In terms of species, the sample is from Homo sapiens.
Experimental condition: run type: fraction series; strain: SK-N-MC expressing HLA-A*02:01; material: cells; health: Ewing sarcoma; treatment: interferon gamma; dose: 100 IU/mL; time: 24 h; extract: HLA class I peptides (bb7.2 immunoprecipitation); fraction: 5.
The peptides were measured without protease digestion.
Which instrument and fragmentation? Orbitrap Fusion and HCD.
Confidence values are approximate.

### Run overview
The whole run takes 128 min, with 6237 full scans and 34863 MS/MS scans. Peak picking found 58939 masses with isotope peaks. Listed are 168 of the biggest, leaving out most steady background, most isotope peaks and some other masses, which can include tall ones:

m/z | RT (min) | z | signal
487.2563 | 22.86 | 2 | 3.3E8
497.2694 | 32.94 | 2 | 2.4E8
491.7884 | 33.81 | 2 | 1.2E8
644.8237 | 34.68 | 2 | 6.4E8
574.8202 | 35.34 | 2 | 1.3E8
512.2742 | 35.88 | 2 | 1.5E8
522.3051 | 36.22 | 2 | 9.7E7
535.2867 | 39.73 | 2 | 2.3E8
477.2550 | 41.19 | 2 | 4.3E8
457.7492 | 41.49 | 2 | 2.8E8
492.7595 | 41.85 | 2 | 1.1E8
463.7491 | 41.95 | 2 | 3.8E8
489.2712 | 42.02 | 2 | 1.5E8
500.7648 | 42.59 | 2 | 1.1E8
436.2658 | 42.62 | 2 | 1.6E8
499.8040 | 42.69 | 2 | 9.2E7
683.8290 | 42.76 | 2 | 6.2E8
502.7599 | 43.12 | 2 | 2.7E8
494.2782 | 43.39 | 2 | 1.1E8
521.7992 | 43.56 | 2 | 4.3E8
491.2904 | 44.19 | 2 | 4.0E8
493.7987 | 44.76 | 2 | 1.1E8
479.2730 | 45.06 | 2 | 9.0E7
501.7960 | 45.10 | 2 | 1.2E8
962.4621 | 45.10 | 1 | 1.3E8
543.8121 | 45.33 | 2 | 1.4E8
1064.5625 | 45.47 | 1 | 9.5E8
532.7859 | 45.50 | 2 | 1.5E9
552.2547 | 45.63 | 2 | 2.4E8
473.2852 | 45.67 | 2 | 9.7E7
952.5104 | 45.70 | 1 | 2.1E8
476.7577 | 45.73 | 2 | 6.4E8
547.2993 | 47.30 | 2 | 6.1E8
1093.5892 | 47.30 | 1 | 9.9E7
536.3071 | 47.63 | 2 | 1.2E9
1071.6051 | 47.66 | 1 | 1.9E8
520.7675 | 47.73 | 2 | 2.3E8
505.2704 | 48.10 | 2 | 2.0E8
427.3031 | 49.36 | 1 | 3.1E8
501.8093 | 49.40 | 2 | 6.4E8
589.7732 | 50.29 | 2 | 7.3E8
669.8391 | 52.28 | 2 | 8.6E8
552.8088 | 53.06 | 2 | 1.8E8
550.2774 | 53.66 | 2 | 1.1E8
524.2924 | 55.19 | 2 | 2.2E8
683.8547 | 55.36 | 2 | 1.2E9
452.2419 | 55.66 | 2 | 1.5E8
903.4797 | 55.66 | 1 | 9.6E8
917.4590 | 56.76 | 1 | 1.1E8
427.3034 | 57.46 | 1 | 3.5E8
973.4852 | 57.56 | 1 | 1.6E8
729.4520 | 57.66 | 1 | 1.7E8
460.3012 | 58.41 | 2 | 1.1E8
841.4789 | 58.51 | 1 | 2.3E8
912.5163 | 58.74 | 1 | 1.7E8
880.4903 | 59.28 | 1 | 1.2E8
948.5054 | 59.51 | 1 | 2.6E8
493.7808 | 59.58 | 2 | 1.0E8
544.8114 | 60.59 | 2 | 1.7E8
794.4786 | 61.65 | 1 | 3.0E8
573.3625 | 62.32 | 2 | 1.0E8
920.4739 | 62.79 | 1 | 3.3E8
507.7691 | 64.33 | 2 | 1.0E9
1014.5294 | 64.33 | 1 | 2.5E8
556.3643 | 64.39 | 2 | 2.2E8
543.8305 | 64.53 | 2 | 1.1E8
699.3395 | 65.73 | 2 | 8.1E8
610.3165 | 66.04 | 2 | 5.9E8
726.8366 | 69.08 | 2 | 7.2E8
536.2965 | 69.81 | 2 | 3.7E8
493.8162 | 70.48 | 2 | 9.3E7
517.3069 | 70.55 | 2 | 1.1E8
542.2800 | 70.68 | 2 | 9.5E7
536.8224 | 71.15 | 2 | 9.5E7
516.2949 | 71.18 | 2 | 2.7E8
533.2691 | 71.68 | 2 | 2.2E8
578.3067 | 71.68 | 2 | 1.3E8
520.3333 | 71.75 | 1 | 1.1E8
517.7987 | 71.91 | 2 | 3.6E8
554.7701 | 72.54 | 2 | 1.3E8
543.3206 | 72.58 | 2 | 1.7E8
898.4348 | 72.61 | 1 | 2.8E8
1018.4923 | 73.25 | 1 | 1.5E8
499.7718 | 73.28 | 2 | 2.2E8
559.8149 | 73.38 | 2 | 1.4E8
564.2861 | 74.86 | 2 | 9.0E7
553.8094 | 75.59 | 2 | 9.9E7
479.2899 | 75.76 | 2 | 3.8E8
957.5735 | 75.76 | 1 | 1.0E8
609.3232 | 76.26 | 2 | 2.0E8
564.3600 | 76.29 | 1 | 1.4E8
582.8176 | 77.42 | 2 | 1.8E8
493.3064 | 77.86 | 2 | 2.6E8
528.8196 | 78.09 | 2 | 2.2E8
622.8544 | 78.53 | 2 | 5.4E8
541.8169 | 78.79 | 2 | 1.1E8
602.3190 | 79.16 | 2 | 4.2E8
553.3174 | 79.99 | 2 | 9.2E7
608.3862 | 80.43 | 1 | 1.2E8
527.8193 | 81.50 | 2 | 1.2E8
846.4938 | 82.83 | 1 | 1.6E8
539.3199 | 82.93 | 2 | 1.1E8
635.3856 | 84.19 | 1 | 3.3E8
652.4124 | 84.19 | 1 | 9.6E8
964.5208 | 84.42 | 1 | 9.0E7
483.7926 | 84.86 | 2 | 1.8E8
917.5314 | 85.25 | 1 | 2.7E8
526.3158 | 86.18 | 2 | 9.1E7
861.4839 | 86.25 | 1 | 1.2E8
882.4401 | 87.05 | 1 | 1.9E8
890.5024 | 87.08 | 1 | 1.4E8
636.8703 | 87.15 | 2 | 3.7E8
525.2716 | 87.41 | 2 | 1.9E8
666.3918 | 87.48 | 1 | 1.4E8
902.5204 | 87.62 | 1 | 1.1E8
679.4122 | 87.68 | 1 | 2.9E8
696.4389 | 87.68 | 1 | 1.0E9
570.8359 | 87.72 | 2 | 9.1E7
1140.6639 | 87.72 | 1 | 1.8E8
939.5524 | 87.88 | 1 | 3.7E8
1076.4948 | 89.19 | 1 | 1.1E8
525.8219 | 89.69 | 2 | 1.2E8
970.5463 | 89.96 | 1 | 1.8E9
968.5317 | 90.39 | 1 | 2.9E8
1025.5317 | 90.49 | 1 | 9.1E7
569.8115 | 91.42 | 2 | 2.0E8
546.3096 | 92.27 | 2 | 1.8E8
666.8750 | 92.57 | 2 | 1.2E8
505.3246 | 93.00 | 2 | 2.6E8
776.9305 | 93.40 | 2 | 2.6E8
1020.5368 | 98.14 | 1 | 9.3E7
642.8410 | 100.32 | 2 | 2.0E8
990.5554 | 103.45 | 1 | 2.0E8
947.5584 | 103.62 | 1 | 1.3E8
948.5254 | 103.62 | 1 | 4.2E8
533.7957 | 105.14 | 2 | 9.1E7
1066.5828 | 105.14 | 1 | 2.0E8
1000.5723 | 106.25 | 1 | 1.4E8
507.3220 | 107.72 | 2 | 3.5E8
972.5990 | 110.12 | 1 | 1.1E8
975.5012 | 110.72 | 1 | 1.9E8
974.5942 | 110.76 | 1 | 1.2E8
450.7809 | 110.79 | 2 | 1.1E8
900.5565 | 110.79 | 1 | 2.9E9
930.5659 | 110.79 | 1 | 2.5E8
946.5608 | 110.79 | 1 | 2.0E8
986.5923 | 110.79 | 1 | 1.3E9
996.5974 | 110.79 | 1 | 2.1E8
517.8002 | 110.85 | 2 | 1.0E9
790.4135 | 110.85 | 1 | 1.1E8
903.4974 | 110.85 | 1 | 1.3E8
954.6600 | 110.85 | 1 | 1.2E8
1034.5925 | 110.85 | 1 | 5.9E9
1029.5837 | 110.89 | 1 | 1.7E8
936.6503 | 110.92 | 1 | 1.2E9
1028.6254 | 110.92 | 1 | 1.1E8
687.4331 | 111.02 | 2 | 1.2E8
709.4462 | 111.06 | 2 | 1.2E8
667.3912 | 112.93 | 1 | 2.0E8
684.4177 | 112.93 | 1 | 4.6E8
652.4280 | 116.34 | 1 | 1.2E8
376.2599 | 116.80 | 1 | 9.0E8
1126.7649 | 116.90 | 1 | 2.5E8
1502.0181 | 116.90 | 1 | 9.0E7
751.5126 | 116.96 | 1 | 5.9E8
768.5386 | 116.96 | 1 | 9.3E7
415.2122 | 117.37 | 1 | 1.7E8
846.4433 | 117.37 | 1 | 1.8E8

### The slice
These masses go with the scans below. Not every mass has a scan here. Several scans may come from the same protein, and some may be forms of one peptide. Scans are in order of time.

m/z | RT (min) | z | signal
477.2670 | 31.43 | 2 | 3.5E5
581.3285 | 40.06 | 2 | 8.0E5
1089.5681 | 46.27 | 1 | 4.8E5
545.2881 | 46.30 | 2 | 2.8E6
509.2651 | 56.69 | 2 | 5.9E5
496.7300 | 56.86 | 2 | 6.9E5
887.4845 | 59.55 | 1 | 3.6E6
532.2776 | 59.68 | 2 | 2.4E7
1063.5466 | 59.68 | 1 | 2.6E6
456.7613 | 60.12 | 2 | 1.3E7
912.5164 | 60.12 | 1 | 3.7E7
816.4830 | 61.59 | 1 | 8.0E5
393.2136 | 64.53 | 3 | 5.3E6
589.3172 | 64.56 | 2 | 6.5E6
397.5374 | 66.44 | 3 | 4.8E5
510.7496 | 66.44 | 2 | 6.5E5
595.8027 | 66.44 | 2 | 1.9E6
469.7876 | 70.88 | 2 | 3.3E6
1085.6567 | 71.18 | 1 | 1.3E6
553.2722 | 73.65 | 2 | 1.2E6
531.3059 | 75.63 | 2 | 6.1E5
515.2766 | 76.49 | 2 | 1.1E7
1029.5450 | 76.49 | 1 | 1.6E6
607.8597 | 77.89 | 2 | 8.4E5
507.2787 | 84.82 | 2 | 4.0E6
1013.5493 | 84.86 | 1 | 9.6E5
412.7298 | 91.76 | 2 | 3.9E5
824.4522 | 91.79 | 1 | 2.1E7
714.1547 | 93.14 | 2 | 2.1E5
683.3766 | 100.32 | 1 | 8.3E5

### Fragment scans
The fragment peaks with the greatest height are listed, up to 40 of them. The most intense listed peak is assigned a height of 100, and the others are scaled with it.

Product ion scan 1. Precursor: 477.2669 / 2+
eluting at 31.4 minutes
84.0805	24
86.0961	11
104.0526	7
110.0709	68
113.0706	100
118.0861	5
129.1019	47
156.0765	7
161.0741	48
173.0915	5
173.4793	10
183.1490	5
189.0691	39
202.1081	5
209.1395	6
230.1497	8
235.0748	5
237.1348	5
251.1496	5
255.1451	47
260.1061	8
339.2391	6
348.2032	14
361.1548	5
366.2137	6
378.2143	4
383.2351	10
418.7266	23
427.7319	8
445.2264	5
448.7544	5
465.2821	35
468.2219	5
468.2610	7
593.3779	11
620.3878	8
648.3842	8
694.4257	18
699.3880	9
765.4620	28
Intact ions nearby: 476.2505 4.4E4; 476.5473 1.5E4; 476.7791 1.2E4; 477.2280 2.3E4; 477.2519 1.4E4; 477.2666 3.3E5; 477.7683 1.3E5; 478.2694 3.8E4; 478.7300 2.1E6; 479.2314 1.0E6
Peak assignments:
- y1 +V, 118.09
- y2 +H, 255.15
- y4 +PL, 465.28
- y5 +K, 593.38
- y6 +T, 694.43
- y7 +A, 765.46
- y7(2+), 383.24
- y8(2+) +M, 448.75
- b2 +GM, 189.07
- b3 +A, 260.11
- b4 +T, 361.15
- b7 +KPL, 699.39
- b8(2+) +H, 418.73
- y2-18, 237.13
- a2, 161.07
- prec-18(2+), 468.26
- internal-AT, 173.09
- internal-TK, 230.15
- internal-LH, 251.15
- internal-KPL, 339.24
- internal-PLH, 348.20
- K-17 immonium, 84.08
- L/I immonium, 86.10
- M immonium, 104.05
- H immonium, 110.07
Suggested sequence: GMATKPLHV, secure, 99%
Protein: NGFI-A-binding protein 2 (NAB2, Q15742)

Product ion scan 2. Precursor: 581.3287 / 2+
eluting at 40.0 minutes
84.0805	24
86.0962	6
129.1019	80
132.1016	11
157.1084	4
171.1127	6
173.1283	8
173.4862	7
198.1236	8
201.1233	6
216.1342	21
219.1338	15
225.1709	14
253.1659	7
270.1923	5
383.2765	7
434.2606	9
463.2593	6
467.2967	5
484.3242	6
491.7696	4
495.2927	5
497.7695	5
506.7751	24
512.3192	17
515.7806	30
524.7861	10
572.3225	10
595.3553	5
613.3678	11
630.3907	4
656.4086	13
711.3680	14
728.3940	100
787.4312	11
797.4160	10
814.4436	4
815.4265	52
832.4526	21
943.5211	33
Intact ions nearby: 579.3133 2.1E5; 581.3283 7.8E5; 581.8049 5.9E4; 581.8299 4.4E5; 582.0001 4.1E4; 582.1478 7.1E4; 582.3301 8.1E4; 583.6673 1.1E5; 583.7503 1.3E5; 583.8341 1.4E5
Peak assignments:
- y1 +L, 132.10
- y2 +S, 219.13
- y4 +SK, 434.26
- b2 +RL, 270.19
- b3 +L, 383.28
- b4 +E, 512.32
- b5 +T, 613.37
- b6 +D, 728.39
- b7 +S, 815.43
- b8 +K, 943.52
- b9(2+) +S, 515.78
- y2-18, 201.12
- b2-17, 253.17
- b4-17, 495.29
- b5-18, 595.36
- b6-17, 711.37
- b7-18, 797.42
- b8-18(2+), 463.26
- b9-18(2+), 506.78
- a4, 484.32
- a7, 787.43
- prec-18(2+), 572.32
- internal-SK-18, 198.12
- internal-SK, 216.13
- K-17 immonium, 84.08
- L/I immonium, 86.10
Suggested sequence: RLLETDSKSL, secure, 99%
Protein: Ecotropic viral integration site 5 protein homolog (EVI5, O60447)

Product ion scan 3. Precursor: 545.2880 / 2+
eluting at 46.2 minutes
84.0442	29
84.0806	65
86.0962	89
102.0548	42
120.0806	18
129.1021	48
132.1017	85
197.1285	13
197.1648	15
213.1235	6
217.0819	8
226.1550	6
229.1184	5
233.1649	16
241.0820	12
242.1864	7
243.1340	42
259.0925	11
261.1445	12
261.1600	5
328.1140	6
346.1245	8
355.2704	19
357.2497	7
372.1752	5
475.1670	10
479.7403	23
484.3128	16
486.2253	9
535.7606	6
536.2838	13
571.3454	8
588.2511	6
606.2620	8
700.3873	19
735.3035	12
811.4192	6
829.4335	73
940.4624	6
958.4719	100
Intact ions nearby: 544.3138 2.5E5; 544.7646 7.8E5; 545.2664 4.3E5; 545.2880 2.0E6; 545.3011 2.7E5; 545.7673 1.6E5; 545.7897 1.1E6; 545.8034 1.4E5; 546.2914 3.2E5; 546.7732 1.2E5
Peak assignments:
- y1 +L, 132.10
- y2 +E, 261.14
- y5 +SEE, 606.26
- y6 +E, 735.30
- b2 +KI, 242.19
- b3 +I, 355.27
- b4 +E, 484.31
- b5 +S, 571.35
- b6 +E, 700.39
- b7 +E, 829.43
- b8 +E, 958.47
- b8(2+), 479.74
- y2-18, 243.13
- y3-18, 372.18
- y5-18, 588.25
- b7-18, 811.42
- b8-18, 940.46
- prec-18(2+), 536.28
- internal-ES, 217.08
- internal-EE-18, 241.08
- internal-EE, 259.09
- internal-ESE-18, 328.11
- internal-ESE, 346.12
- internal-ESEE, 475.17
- E-18 immonium, 84.04
- K-17 immonium, 84.08
- L/I immonium, 86.10
- E immonium, 102.05
Suggested sequence: KIIESEEEL, secure, 99%
Protein: Rho GTPase-activating protein 31 (ARHGAP31, Q2M1Z3)

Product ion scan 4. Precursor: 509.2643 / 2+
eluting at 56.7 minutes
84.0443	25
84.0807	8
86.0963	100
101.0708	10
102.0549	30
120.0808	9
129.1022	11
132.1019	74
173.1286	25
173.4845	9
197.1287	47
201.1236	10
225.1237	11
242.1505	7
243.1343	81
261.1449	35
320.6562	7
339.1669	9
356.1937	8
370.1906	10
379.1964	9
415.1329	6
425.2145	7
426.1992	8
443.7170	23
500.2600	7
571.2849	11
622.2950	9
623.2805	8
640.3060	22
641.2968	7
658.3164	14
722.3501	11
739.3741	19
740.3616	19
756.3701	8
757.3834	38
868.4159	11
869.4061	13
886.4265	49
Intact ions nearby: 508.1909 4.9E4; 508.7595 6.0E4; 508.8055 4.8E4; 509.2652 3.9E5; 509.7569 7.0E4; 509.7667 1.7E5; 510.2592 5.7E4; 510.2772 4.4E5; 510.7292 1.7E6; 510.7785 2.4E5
Peak assignments:
- y1 +I, 132.10
- y2 +E, 261.14
- b2 +QL, 242.15
- b3 +N, 356.19
- b5 +SQ, 571.28
- b6 +S, 658.32
- b7 +V, 757.38
- b8 +E, 886.43
- y2-18, 243.13
- b2-17, 225.12
- b3-17, 339.17
- b4-18, 425.21
- b4-17, 426.20
- b6-18, 640.31
- b7-18, 739.37
- b7-17, 740.36
- b8-18, 868.42
- b8-17, 869.41
- a1, 101.07
- prec-18(2+), 500.26
- E-18 immonium, 84.04
- L/I immonium, 86.10
- E immonium, 102.05
Suggested sequence: QLNSQSVEI, secure, 99%
Protein: General vesicular transport factor p115 (USO1, O60763)

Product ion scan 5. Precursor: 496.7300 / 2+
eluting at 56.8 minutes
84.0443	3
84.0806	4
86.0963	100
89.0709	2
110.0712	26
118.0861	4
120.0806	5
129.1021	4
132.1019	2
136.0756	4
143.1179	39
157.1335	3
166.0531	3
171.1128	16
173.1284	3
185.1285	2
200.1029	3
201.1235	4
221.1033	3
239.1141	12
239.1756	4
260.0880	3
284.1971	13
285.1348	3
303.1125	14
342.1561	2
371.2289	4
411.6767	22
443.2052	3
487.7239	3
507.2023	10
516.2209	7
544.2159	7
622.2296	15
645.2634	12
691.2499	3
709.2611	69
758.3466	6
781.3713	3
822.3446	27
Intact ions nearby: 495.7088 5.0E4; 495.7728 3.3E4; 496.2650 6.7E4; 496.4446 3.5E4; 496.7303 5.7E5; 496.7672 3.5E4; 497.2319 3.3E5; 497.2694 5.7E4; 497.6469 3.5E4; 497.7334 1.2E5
Peak assignments:
- y1 +M[Oxidation], 166.05
- y2 +H, 303.11
- y4 +GF, 507.20
- y5 +D, 622.23
- y6 +S, 709.26
- y7 +I, 822.34
- y7(2+), 411.68
- b2 +GL, 171.11
- b3 +I, 284.20
- b4 +S, 371.23
- y2-64, 239.11
- y4-64, 443.21
- y6-64, 645.26
- y6-18, 691.25
- y7-64, 758.35
- a2, 143.12
- prec-18(2+), 487.72
- internal-IS-28, 173.13
- internal-IS, 201.12
- internal-SDG, 260.09
- internal-FH, 285.13
- internal-GFH, 342.16
- L/I immonium, 86.10
- H immonium, 110.07
- F immonium, 120.08
Suggested sequence: GLISDGFHM[Oxidation], secure, 99%
Protein: Proton-coupled zinc antiporter SLC30A5 (SLC30A5, Q8TAD4)

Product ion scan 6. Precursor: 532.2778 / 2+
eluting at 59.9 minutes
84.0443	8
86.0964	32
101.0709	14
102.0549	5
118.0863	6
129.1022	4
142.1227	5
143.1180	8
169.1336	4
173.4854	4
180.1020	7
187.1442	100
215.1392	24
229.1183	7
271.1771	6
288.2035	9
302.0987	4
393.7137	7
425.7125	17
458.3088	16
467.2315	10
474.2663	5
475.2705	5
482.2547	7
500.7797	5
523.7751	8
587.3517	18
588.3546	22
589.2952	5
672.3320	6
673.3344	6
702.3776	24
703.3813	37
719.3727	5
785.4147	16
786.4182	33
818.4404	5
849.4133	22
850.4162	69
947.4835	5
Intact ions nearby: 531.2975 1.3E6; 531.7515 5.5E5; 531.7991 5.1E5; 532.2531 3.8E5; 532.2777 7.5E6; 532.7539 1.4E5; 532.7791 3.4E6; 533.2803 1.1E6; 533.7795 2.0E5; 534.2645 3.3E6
Peak assignments:
- y2 +RL, 288.20
- y4 +GL, 458.31
- y5 +E, 587.35
- y6 +D, 702.38
- y7 +M[Oxidation], 849.41
- b2 +TL, 215.14
- y2-17, 271.18
- y7-64, 785.41
- a2, 187.14
- internal-DEG, 302.10
- E-18 immonium, 84.04
- L/I immonium, 86.10
- E immonium, 102.05
Suggested sequence: TLM[Oxidation]DEGLRL, secure, 99%
Protein: NGFI-A-binding protein 2 (NAB2, Q15742)

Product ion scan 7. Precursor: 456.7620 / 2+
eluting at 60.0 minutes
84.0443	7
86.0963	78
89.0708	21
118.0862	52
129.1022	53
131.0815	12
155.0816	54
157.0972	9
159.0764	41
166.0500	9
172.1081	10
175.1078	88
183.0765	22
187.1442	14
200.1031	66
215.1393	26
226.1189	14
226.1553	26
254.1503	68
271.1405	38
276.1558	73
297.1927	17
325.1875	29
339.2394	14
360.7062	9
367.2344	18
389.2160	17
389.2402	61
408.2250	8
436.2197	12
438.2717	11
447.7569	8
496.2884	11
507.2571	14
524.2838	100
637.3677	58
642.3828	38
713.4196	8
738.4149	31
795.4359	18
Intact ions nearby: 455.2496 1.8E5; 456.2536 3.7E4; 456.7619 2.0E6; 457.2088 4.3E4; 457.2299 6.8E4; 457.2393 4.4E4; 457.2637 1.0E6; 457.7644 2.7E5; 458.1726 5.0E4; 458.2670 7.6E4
Peak assignments:
- y1 +V, 118.09
- y2 +G, 175.11
- y3 +T, 276.16
- y4 +I, 389.24
- y7 +PGV, 642.38
- y8 +A, 713.42
- b2 +AQ, 200.10
- b3 +A, 271.14
- b6 +PGV, 524.28
- b7 +I, 637.37
- b8 +T, 738.41
- b9 +G, 795.44
- y2-18, 157.10
- b2-17, 183.08
- b6-17, 507.26
- a2, 172.11
- a6, 496.29
- prec-18(2+), 447.76
- internal-TG-28, 131.08
- internal-PG, 155.08
- internal-TG, 159.08
- internal-IT-28, 187.14
- internal-IT, 215.14
- internal-APG, 226.12
- internal-PGV, 254.15
- internal-APGV, 325.19
- internal-PGVI, 367.23
- Q-17 immonium, 84.04
- L/I immonium, 86.10
Suggested sequence: AQAPGVITGV, secure, 99%
Protein: Poly(U)-binding-splicing factor PUF60 (PUF60, Q9UHX1)

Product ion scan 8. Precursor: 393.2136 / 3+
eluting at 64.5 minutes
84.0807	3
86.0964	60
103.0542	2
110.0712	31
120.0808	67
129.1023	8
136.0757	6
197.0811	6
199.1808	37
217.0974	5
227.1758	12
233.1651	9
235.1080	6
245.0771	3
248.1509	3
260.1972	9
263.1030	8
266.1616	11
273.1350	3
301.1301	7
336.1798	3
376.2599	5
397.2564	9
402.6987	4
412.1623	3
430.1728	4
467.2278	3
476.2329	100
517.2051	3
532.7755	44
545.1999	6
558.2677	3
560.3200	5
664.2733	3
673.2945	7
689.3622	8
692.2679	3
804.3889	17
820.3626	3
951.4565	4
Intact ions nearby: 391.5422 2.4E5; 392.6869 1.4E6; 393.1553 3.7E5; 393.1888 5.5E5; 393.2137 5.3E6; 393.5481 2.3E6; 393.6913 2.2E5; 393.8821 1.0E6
Peak assignments:
- y2 +KL, 260.20
- y3 +H, 397.26
- y4 +Y, 560.32
- y5 +E, 689.36
- y6 +D, 804.39
- y6(2+), 402.70
- y7 +F, 951.46
- y7(2+), 476.23
- y8(2+) +L, 532.78
- b2 +LL, 227.18
- y5-18(2+), 336.18
- y7-18(2+), 467.23
- a2, 199.18
- internal-FD-28, 235.11
- internal-DE, 245.08
- internal-FD, 263.10
- internal-HK, 266.16
- internal-YH-28, 273.14
- internal-YH, 301.13
- internal-EYH-18, 412.16
- internal-EYH, 430.17
- internal-DEYH, 545.20
- internal-EYHK, 558.27
- K-17 immonium, 84.08
- L/I immonium, 86.10
- H immonium, 110.07
- F immonium, 120.08
- Y immonium, 136.08
Suggested sequence: LLFDEYHKL, secure, 99%
Protein: Maternal embryonic leucine zipper kinase (MELK, Q14680)

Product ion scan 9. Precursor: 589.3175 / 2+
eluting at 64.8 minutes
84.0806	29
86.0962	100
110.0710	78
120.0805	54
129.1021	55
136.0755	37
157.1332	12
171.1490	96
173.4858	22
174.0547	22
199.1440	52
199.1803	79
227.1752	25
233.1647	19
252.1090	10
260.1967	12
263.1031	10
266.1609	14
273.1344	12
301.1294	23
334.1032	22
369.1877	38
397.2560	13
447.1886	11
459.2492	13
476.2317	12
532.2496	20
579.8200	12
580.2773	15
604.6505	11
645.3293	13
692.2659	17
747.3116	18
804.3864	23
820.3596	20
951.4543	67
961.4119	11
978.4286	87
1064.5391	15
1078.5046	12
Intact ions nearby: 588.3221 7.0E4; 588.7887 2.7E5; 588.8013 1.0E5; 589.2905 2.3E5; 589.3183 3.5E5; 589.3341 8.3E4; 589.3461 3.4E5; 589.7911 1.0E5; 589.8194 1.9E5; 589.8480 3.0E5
Same neutral mass as scan 8, at another charge and at about the same time. Shared peaks include scan 8's b2, y2, y3, y6, y7 and y7(2+).
Peak assignments:
- y2 +KL, 260.20
- y3 +H, 397.26
- y6 +DEY, 804.39
- y7 +F, 951.45
- y7(2+), 476.23
- y8 +L, 1064.54
- b2 +LL, 227.18
- a2, 199.18
- internal-FD, 263.10
- internal-HK, 266.16
- internal-YH-28, 273.13
- internal-YH, 301.13
- K-17 immonium, 84.08
- L/I immonium, 86.10
- H immonium, 110.07
- F immonium, 120.08
- Y immonium, 136.08
Suggested sequence: LLFDEYHKL, secure, 99%
Protein: Maternal embryonic leucine zipper kinase (MELK, Q14680)

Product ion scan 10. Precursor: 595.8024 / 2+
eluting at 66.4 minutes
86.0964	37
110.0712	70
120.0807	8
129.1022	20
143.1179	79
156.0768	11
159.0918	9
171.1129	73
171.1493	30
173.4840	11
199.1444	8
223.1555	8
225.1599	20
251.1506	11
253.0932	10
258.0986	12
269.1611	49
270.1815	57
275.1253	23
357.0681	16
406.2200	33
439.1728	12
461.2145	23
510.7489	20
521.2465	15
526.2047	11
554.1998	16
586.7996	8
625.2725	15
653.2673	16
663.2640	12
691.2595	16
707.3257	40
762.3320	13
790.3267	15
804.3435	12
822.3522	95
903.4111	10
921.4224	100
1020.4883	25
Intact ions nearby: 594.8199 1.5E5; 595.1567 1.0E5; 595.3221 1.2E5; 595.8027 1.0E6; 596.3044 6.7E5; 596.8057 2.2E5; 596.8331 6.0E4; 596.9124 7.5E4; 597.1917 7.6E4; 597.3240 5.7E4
Peak assignments:
- y2 +HL, 269.16
- y3 +H, 406.22
- y4 +D, 521.25
- y5 +W, 707.33
- y6 +D, 822.35
- y7 +V, 921.42
- y7(2+), 461.21
- y8 +V, 1020.49
- y8(2+), 510.75
- b2 +GL, 171.11
- b3 +V, 270.18
- y2-18, 251.15
- y6-18, 804.34
- y7-18, 903.41
- a2, 143.12
- prec-18(2+), 586.80
- internal-VV-28, 171.15
- internal-VV, 199.14
- internal-DH, 253.09
- internal-HH, 275.13
- internal-WDH, 439.17
- internal-DWDH, 554.20
- L/I immonium, 86.10
- H immonium, 110.07
- W immonium, 159.09
Suggested sequence: GLVVDWDHHL, secure, 99%
Protein: E3 ubiquitin-protein ligase RNF181 (RNF181, Q9P0P0)

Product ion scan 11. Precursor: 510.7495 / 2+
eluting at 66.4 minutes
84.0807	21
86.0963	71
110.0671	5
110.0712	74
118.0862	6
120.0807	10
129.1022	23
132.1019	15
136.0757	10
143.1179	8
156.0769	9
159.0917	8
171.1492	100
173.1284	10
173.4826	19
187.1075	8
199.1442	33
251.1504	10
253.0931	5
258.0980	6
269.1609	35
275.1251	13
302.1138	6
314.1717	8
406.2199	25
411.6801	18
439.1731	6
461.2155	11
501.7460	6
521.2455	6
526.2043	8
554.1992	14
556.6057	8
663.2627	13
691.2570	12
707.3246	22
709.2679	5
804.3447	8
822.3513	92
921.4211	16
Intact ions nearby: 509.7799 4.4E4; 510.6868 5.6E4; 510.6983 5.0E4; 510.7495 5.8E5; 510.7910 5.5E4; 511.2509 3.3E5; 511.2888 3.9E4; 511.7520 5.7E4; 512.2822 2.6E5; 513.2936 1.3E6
Compared with scan 10, the neutral mass is about 170.11 Da lighter. Shared peaks include that scan's y2, y3, y4, y5, y6, y7 and y7(2+).
Peak assignments:
- y1 +L, 132.10
- y2 +H, 269.16
- y3 +H, 406.22
- y4 +D, 521.25
- y5 +W, 707.32
- y6 +D, 822.35
- y6(2+), 411.68
- y7 +V, 921.42
- y7(2+), 461.22
- b2 +VV, 199.14
- b3 +D, 314.17
- y2-18, 251.15
- y6-18, 804.34
- a2, 171.15
- prec-18(2+), 501.75
- internal-DH, 253.09
- internal-HH, 275.13
- internal-DW, 302.11
- internal-WDH, 439.17
- internal-DWDH, 554.20
- L/I immonium, 86.10
- H immonium, 110.07
- W immonium, 159.09
Suggested sequence: VVDWDHHL, secure, 99%
Protein: E3 ubiquitin-protein ligase RNF181 (RNF181, Q9P0P0)

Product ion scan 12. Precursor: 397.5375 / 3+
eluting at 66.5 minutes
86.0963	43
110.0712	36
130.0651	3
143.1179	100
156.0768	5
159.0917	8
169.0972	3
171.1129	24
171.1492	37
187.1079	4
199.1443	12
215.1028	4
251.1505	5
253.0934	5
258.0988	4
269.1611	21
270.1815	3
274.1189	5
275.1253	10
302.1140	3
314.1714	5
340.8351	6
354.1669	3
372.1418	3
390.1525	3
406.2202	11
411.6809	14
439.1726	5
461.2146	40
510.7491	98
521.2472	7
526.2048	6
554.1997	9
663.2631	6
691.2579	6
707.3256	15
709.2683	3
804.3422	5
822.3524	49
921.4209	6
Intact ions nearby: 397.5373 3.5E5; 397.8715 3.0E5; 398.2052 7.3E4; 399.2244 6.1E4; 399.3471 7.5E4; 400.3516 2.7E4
The same neutral mass as scan 10, at another charge and at about the same time. Shared peaks include scan 10's y2, y3, y4, y5, y6, y7, y7(2+) and y8(2+).
Peak assignments:
- y2 +HL, 269.16
- y3 +H, 406.22
- y4 +D, 521.25
- y5 +W, 707.33
- y5(2+), 354.17
- y6 +D, 822.35
- y6(2+), 411.68
- y7 +V, 921.42
- y7(2+), 461.21
- y8(2+) +V, 510.75
- y8(3+), 340.84
- b2 +GL, 171.11
- b3 +V, 270.18
- y2-18, 251.15
- y6-18, 804.34
- a2, 143.12
- internal-VV-28, 171.15
- internal-VD-28, 187.11
- internal-VV, 199.14
- internal-VD, 215.10
- internal-DH, 253.09
- internal-DW-28, 274.12
- internal-HH, 275.13
- internal-DW, 302.11
- internal-VVD, 314.17
- internal-DHH, 390.15
- internal-WDH, 439.17
- internal-DWDH, 554.20
- L/I immonium, 86.10
- H immonium, 110.07
- W immonium, 159.09
Suggested sequence: GLVVDWDHHL, secure, 99%
Protein: E3 ubiquitin-protein ligase RNF181 (RNF181, Q9P0P0)

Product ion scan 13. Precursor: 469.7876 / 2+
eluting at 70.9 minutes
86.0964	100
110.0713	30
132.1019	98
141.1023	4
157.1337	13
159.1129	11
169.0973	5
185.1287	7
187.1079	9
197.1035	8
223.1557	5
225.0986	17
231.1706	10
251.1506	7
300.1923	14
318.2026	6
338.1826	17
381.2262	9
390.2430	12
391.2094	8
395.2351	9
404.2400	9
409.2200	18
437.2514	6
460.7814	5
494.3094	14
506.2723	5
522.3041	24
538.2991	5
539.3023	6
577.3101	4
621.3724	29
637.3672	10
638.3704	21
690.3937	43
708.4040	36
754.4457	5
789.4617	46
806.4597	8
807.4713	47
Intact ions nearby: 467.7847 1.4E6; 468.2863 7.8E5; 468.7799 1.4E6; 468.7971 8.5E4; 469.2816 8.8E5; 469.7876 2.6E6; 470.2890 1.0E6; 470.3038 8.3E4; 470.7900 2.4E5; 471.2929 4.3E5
Peak assignments:
- y1 +L, 132.10
- y2 +V, 231.17
- y3 +S, 318.20
- y7, 754.45
- b2 +AL, 185.13
- b4 +SH, 409.22
- b5 +L, 522.30
- b6 +V, 621.37
- b7 +S, 708.40
- b8 +V, 807.47
- b8(2+), 404.24
- y3-18, 300.19
- b4-18, 391.21
- b7-18, 690.39
- b8-18, 789.46
- b8-18(2+), 395.24
- a2, 157.13
- a4, 381.23
- a5, 494.31
- prec-18(2+), 460.78
- internal-VS-28, 159.11
- internal-VS-18, 169.10
- internal-VS, 187.11
- internal-SH-28, 197.10
- internal-HL-28, 223.16
- internal-SH, 225.10
- internal-HL, 251.15
- internal-LSH, 338.18
- internal-SHLV, 437.25
- L/I immonium, 86.10
- H immonium, 110.07
Suggested sequence: ALSHLVSVL, secure, 99%
Protein: Proton-coupled zinc antiporter SLC30A5 (SLC30A5, Q8TAD4)

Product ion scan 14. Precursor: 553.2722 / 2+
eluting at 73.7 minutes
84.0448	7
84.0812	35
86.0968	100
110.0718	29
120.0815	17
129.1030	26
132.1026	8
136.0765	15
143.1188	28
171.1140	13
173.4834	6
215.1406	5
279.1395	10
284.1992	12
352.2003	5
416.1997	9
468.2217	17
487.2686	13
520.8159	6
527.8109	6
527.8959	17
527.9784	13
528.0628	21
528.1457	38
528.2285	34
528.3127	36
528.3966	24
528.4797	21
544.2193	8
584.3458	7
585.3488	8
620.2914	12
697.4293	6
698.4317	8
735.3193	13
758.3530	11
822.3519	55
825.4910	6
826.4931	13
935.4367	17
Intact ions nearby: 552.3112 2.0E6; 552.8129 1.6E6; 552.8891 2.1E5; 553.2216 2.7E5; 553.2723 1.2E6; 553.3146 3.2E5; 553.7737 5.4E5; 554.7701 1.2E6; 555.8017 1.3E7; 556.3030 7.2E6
Relative to scan 5, this peptide measures about 113.08 Da heavier. Recurring here: that scan's b2 and b3. Moved by the same mass: that scan's y1 to 279.14 (y2 here), y2 to 416.20 (y3 here), y4 to 620.29 (y5 here), y5 to 735.32 (y6 here), y6 to 822.35 (y7 here).
Peak assignments:
- y1 +L, 132.10
- y2 +M[Oxidation], 279.14
- y3 +H, 416.20
- y5 +GF, 620.29
- y6 +D, 735.32
- y7 +S, 822.35
- y8 +I, 935.44
- y8(2+), 468.22
- b2 +GL, 171.11
- b3 +I, 284.20
- y2-64, 215.14
- y3-64, 352.20
- y7-64, 758.35
- a2, 143.12
- L/I immonium, 86.10
- H immonium, 110.07
- F immonium, 120.08
Suggested sequence: GLISDGFHM[Oxidation]L, secure, 99%
Protein: Proton-coupled zinc antiporter SLC30A5 (SLC30A5, Q8TAD4)

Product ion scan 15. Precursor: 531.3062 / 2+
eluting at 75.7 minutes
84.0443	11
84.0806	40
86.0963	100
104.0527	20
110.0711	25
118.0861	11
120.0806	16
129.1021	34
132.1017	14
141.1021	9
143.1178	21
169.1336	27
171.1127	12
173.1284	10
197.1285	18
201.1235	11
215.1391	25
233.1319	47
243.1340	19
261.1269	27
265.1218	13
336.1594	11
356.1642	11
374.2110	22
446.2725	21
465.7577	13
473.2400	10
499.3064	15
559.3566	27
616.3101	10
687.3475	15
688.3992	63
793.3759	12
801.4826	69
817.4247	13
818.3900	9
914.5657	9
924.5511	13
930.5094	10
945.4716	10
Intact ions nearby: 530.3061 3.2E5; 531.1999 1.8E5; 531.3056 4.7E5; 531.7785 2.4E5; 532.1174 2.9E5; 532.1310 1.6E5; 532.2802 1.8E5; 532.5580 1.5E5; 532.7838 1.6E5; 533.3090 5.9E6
Peak assignments:
- y1 +L, 132.10
- y4 +ARS, 446.27
- y5 +L, 559.36
- y6 +E, 688.40
- y7 +L, 801.48
- y8 +L, 914.57
- b2 +M[Oxidation]L, 261.13
- b3 +L, 374.21
- b8, 930.51
- b8(2+), 465.76
- y2-18, 201.12
- b2-64, 197.13
- a2, 233.13
- prec-64(2+), 499.31
- internal-LE-28, 215.14
- internal-LE, 243.13
- E-18 immonium, 84.04
- L/I immonium, 86.10
- M immonium, 104.05
Suggested sequence: M[Oxidation]LLELARSL, secure, 99%
Protein: E3 ubiquitin-protein ligase RNF181 (RNF181, Q9P0P0)

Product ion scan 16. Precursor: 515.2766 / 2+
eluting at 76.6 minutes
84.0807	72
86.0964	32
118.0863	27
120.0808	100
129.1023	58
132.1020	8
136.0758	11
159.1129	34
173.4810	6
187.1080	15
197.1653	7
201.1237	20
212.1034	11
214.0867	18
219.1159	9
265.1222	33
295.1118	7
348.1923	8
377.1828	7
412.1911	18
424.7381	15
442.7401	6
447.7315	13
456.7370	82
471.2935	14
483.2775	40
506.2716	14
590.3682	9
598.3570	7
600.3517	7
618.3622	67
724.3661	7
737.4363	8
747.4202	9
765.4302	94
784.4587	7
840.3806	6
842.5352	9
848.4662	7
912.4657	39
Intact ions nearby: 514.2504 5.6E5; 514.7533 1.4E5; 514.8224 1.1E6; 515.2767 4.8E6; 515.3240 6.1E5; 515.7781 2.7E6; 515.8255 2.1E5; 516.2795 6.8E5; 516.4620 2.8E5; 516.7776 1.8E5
Peak assignments:
- y1 +V, 118.09
- y2 +M[Oxidation], 265.12
- y3 +F, 412.19
- b5, 471.29
- b6 +F, 618.36
- b7 +F, 765.43
- b8 +M[Oxidation], 912.47
- b8(2+), 456.74
- y2-64, 201.12
- y3-64, 348.19
- y7-64, 724.37
- b6-18, 600.35
- b7-18, 747.42
- b8-64, 848.47
- b8-18(2+), 447.73
- a6, 590.37
- a7, 737.44
- prec-64(2+), 483.28
- prec-18(2+), 506.27
- internal-FM[Oxidation], 295.11
- internal-GTAF, 377.18
- K-17 immonium, 84.08
- L/I immonium, 86.10
- F immonium, 120.08
Suggested sequence: KLGTAFFM[Oxidation]V, secure, 99%
Protein: Proton-coupled zinc antiporter SLC30A5 (SLC30A5, Q8TAD4)

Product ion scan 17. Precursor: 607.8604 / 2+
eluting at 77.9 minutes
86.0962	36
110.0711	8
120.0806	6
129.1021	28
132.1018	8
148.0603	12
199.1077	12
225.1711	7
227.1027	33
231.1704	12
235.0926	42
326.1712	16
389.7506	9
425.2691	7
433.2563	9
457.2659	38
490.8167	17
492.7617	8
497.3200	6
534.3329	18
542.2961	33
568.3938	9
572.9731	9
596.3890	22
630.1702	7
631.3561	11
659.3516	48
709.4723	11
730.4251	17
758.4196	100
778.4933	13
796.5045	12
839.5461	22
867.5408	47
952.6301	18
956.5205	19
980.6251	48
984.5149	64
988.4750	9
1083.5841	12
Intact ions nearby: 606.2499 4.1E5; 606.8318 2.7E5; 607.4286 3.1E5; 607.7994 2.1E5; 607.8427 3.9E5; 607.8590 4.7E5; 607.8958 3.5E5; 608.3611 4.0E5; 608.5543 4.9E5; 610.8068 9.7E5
Peak assignments:
- y1 +E, 148.06
- y2 +S, 235.09
- b5, 497.32
- b6 +V, 596.39
- b7 +I, 709.47
- b8 +S, 796.50
- b9 +A, 867.54
- b10 +I, 980.63
- b10(2+), 490.82
- b11(2+) +S, 534.33
- b8-18, 778.49
- b8-18(2+), 389.75
- b9-18(2+), 425.27
- a6, 568.39
- a9, 839.55
- a10, 952.63
- L/I immonium, 86.10
Suggested sequence: RILGGVISAISE, secure, 99%
Protein: Calpain small subunit 1 (CAPNS1, P04632)
Likely interfering peptide: RLYPEVPEVL, charge 2, m/z 607.84; its peaks: y1 132.10, y2 231.17, b3 433.26, y4 457.27, b5 659.35, b6 758.42, b8 984.51, b9 1083.58

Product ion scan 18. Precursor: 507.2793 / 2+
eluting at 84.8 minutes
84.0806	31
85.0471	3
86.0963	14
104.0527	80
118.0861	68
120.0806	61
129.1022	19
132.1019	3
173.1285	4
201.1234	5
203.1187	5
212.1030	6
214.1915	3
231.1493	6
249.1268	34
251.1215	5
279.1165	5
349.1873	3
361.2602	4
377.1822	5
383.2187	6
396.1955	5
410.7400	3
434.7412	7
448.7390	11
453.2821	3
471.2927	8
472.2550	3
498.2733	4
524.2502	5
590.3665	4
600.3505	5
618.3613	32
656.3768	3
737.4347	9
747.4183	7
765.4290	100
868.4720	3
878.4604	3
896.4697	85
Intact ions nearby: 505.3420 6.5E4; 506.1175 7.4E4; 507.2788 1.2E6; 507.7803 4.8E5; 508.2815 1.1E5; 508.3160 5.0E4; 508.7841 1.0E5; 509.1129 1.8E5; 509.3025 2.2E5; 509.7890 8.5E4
Compared with scan 16, the neutral mass is about 15.99 Da lighter. Recurring here: that scan's b5, b6, b7 and y1. Shifted by that mass, divided by the ion's charge: that scan's b8 to 896.47, b8(2+) to 448.74, y2 to 249.13, y3 to 396.20.
Peak assignments:
- y1 +V, 118.09
- y2 +M, 249.13
- y3 +F, 396.20
- b5, 471.29
- b6 +F, 618.36
- b7 +F, 765.43
- b7(2+), 383.22
- b8 +M, 896.47
- b8(2+), 448.74
- b5-18, 453.28
- b6-18, 600.35
- b7-18, 747.42
- b8-18, 878.46
- a2, 214.19
- a6, 590.37
- a7, 737.43
- a8, 868.47
- prec-18(2+), 498.27
- internal-FM-28, 251.12
- internal-FM, 279.12
- internal-GTAF, 377.18
- K-17 immonium, 84.08
- L/I immonium, 86.10
- M immonium, 104.05
- F immonium, 120.08
Suggested sequence: KLGTAFFMV, secure, 99%
Protein: Proton-coupled zinc antiporter SLC30A5 (SLC30A5, Q8TAD4)

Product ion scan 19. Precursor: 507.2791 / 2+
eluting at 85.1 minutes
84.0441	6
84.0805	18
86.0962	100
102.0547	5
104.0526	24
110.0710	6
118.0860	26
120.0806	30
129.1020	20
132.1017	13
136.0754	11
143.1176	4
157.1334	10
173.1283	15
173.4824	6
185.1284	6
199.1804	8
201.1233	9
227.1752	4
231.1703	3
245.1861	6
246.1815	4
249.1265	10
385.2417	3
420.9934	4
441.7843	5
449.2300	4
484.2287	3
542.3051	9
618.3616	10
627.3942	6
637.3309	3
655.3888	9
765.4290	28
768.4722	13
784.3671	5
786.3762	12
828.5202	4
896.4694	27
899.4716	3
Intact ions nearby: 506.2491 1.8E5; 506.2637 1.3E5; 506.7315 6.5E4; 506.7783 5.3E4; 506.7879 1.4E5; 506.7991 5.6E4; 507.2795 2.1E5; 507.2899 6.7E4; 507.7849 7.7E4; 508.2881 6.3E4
The same precursor as scan 18 and at about the same time. The peaks in common include scan 18's b6, b7, b8, y1 and y2.
Peak assignments:
- y1 +V, 118.09
- y2 +M, 249.13
- b6, 618.36
- b7 +F, 765.43
- b8 +M, 896.47
- K-17 immonium, 84.08
- L/I immonium, 86.10
- M immonium, 104.05
- F immonium, 120.08
Suggested sequence: KLGTAFFMV, probable, 90%
Protein: Proton-coupled zinc antiporter SLC30A5 (SLC30A5, Q8TAD4)

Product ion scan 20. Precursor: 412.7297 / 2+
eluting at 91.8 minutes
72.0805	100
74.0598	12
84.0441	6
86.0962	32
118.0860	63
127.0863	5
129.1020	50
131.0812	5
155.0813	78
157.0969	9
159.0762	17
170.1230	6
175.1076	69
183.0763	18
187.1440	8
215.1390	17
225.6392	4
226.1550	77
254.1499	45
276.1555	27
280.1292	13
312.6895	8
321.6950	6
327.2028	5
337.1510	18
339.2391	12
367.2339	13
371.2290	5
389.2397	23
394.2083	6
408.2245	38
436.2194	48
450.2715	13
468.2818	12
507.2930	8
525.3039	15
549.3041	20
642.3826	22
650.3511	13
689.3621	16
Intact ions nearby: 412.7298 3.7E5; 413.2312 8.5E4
Relative to scan 7, the neutral mass is about 88.06 Da lighter. Shared peaks include that scan's y1, y2, y3, y4 and y7. Moved by the same mass: scan 7's b3 to 183.08 (b2 here), b6 to 436.22 (b5 here), b7 to 549.30 (b6 here), b8 to 650.35 (b7 here).
Peak assignments:
- y1 +V, 118.09
- y2 +G, 175.11
- y3 +T, 276.16
- y4 +I, 389.24
- y7 +PGV, 642.38
- b2 +[Gln->pyro-Glu]-QA, 183.08
- b3 +P, 280.13
- b4 +G, 337.15
- b5 +V, 436.22
- b6 +I, 549.30
- b7 +T, 650.35
- y2-18, 157.10
- y4-18, 371.23
- b8-18, 689.36
- a1, 84.04
- a2, 155.08
- a5, 408.22
- internal-TG-28, 131.08
- internal-TG, 159.08
- internal-IT-28, 187.14
- internal-IT, 215.14
- internal-PGV, 254.15
- internal-PGVI, 367.23
- internal-PGVIT, 468.28
- internal-PGVITG, 525.30
- V immonium, 72.08
- T immonium, 74.06
- L/I immonium, 86.10
Suggested sequence: [Gln->pyro-Glu]-QAPGVITGV, secure, 99%
Protein: Poly(U)-binding-splicing factor PUF60 (PUF60, Q9UHX1)

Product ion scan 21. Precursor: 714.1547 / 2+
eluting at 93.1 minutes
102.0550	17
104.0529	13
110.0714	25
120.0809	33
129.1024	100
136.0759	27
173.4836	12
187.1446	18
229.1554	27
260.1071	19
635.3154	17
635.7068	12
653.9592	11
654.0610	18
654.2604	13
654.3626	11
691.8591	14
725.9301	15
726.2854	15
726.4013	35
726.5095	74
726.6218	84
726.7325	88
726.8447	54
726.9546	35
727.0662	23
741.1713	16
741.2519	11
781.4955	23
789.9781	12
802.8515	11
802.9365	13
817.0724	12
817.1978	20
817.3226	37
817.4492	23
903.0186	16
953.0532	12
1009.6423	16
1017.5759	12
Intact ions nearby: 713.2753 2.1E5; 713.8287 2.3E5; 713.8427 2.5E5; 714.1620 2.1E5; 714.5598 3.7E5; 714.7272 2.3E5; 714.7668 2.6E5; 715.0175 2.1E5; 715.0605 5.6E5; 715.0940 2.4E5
Peak assignments: nothing assigned
Suggested sequence: unidentified

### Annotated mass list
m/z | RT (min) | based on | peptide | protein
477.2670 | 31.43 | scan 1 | GMATKPLHV | NAB2
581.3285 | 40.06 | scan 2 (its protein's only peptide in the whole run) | RLLETDSKSL | EVI5 (rests on one peptide)
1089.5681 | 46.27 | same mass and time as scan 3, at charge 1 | KIIESEEEL | ARHGAP31
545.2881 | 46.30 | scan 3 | KIIESEEEL | ARHGAP31
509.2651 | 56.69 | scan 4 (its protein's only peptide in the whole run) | QLNSQSVEI | USO1 (rests on one peptide)
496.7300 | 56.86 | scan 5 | GLISDGFHM[Oxidation] | SLC30A5
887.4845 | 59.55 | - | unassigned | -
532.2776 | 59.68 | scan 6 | TLM[Oxidation]DEGLRL | NAB2
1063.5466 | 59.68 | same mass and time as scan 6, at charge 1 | TLM[Oxidation]DEGLRL | NAB2
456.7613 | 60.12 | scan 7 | AQAPGVITGV | PUF60
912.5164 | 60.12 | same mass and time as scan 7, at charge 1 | AQAPGVITGV | PUF60
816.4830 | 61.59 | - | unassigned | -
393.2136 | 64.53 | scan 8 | LLFDEYHKL | MELK
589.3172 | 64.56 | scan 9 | LLFDEYHKL | MELK
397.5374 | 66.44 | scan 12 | GLVVDWDHHL | RNF181
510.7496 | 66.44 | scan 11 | VVDWDHHL | RNF181
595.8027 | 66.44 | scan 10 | GLVVDWDHHL | RNF181
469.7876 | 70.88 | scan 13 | ALSHLVSVL | SLC30A5
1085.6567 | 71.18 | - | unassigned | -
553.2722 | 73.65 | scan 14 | GLISDGFHM[Oxidation]L | SLC30A5
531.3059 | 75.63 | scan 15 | M[Oxidation]LLELARSL | RNF181
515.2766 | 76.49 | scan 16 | KLGTAFFM[Oxidation]V | SLC30A5
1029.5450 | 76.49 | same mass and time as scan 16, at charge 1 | KLGTAFFM[Oxidation]V | SLC30A5
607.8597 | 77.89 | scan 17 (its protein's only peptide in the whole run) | RILGGVISAISE | CAPNS1 (rests on one peptide)
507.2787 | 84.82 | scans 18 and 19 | KLGTAFFMV | SLC30A5
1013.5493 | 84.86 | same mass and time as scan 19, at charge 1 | KLGTAFFMV | SLC30A5
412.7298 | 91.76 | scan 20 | [Gln->pyro-Glu]-QAPGVITGV | PUF60
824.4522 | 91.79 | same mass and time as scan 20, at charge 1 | [Gln->pyro-Glu]-QAPGVITGV | PUF60
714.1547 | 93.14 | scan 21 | unassigned | -
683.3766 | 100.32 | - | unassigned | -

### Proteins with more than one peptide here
- Scans 1 and 6: 2 peptides of NGFI-A-binding protein 2 (NAB2, Q15742). These scans cover residues 88-96 and 458-466 of its 525 residues.
- Scans 5, 13, 14, 16, 18 and 19: 4 peptides of Proton-coupled zinc antiporter SLC30A5 (SLC30A5, Q8TAD4). These scans cover residues 67-75, 239-247 and 444-453 of its 765 residues.
- Scans 7 and 20: 2 peptides of Poly(U)-binding-splicing factor PUF60 (PUF60, Q9UHX1). These scans cover residues 374-383 of its 559 residues.
- Scans 10, 11, 12 and 15: 3 peptides of E3 ubiquitin-protein ligase RNF181 (RNF181, Q9P0P0). These scans cover residues 23-31 and 41-50 of its 153 residues.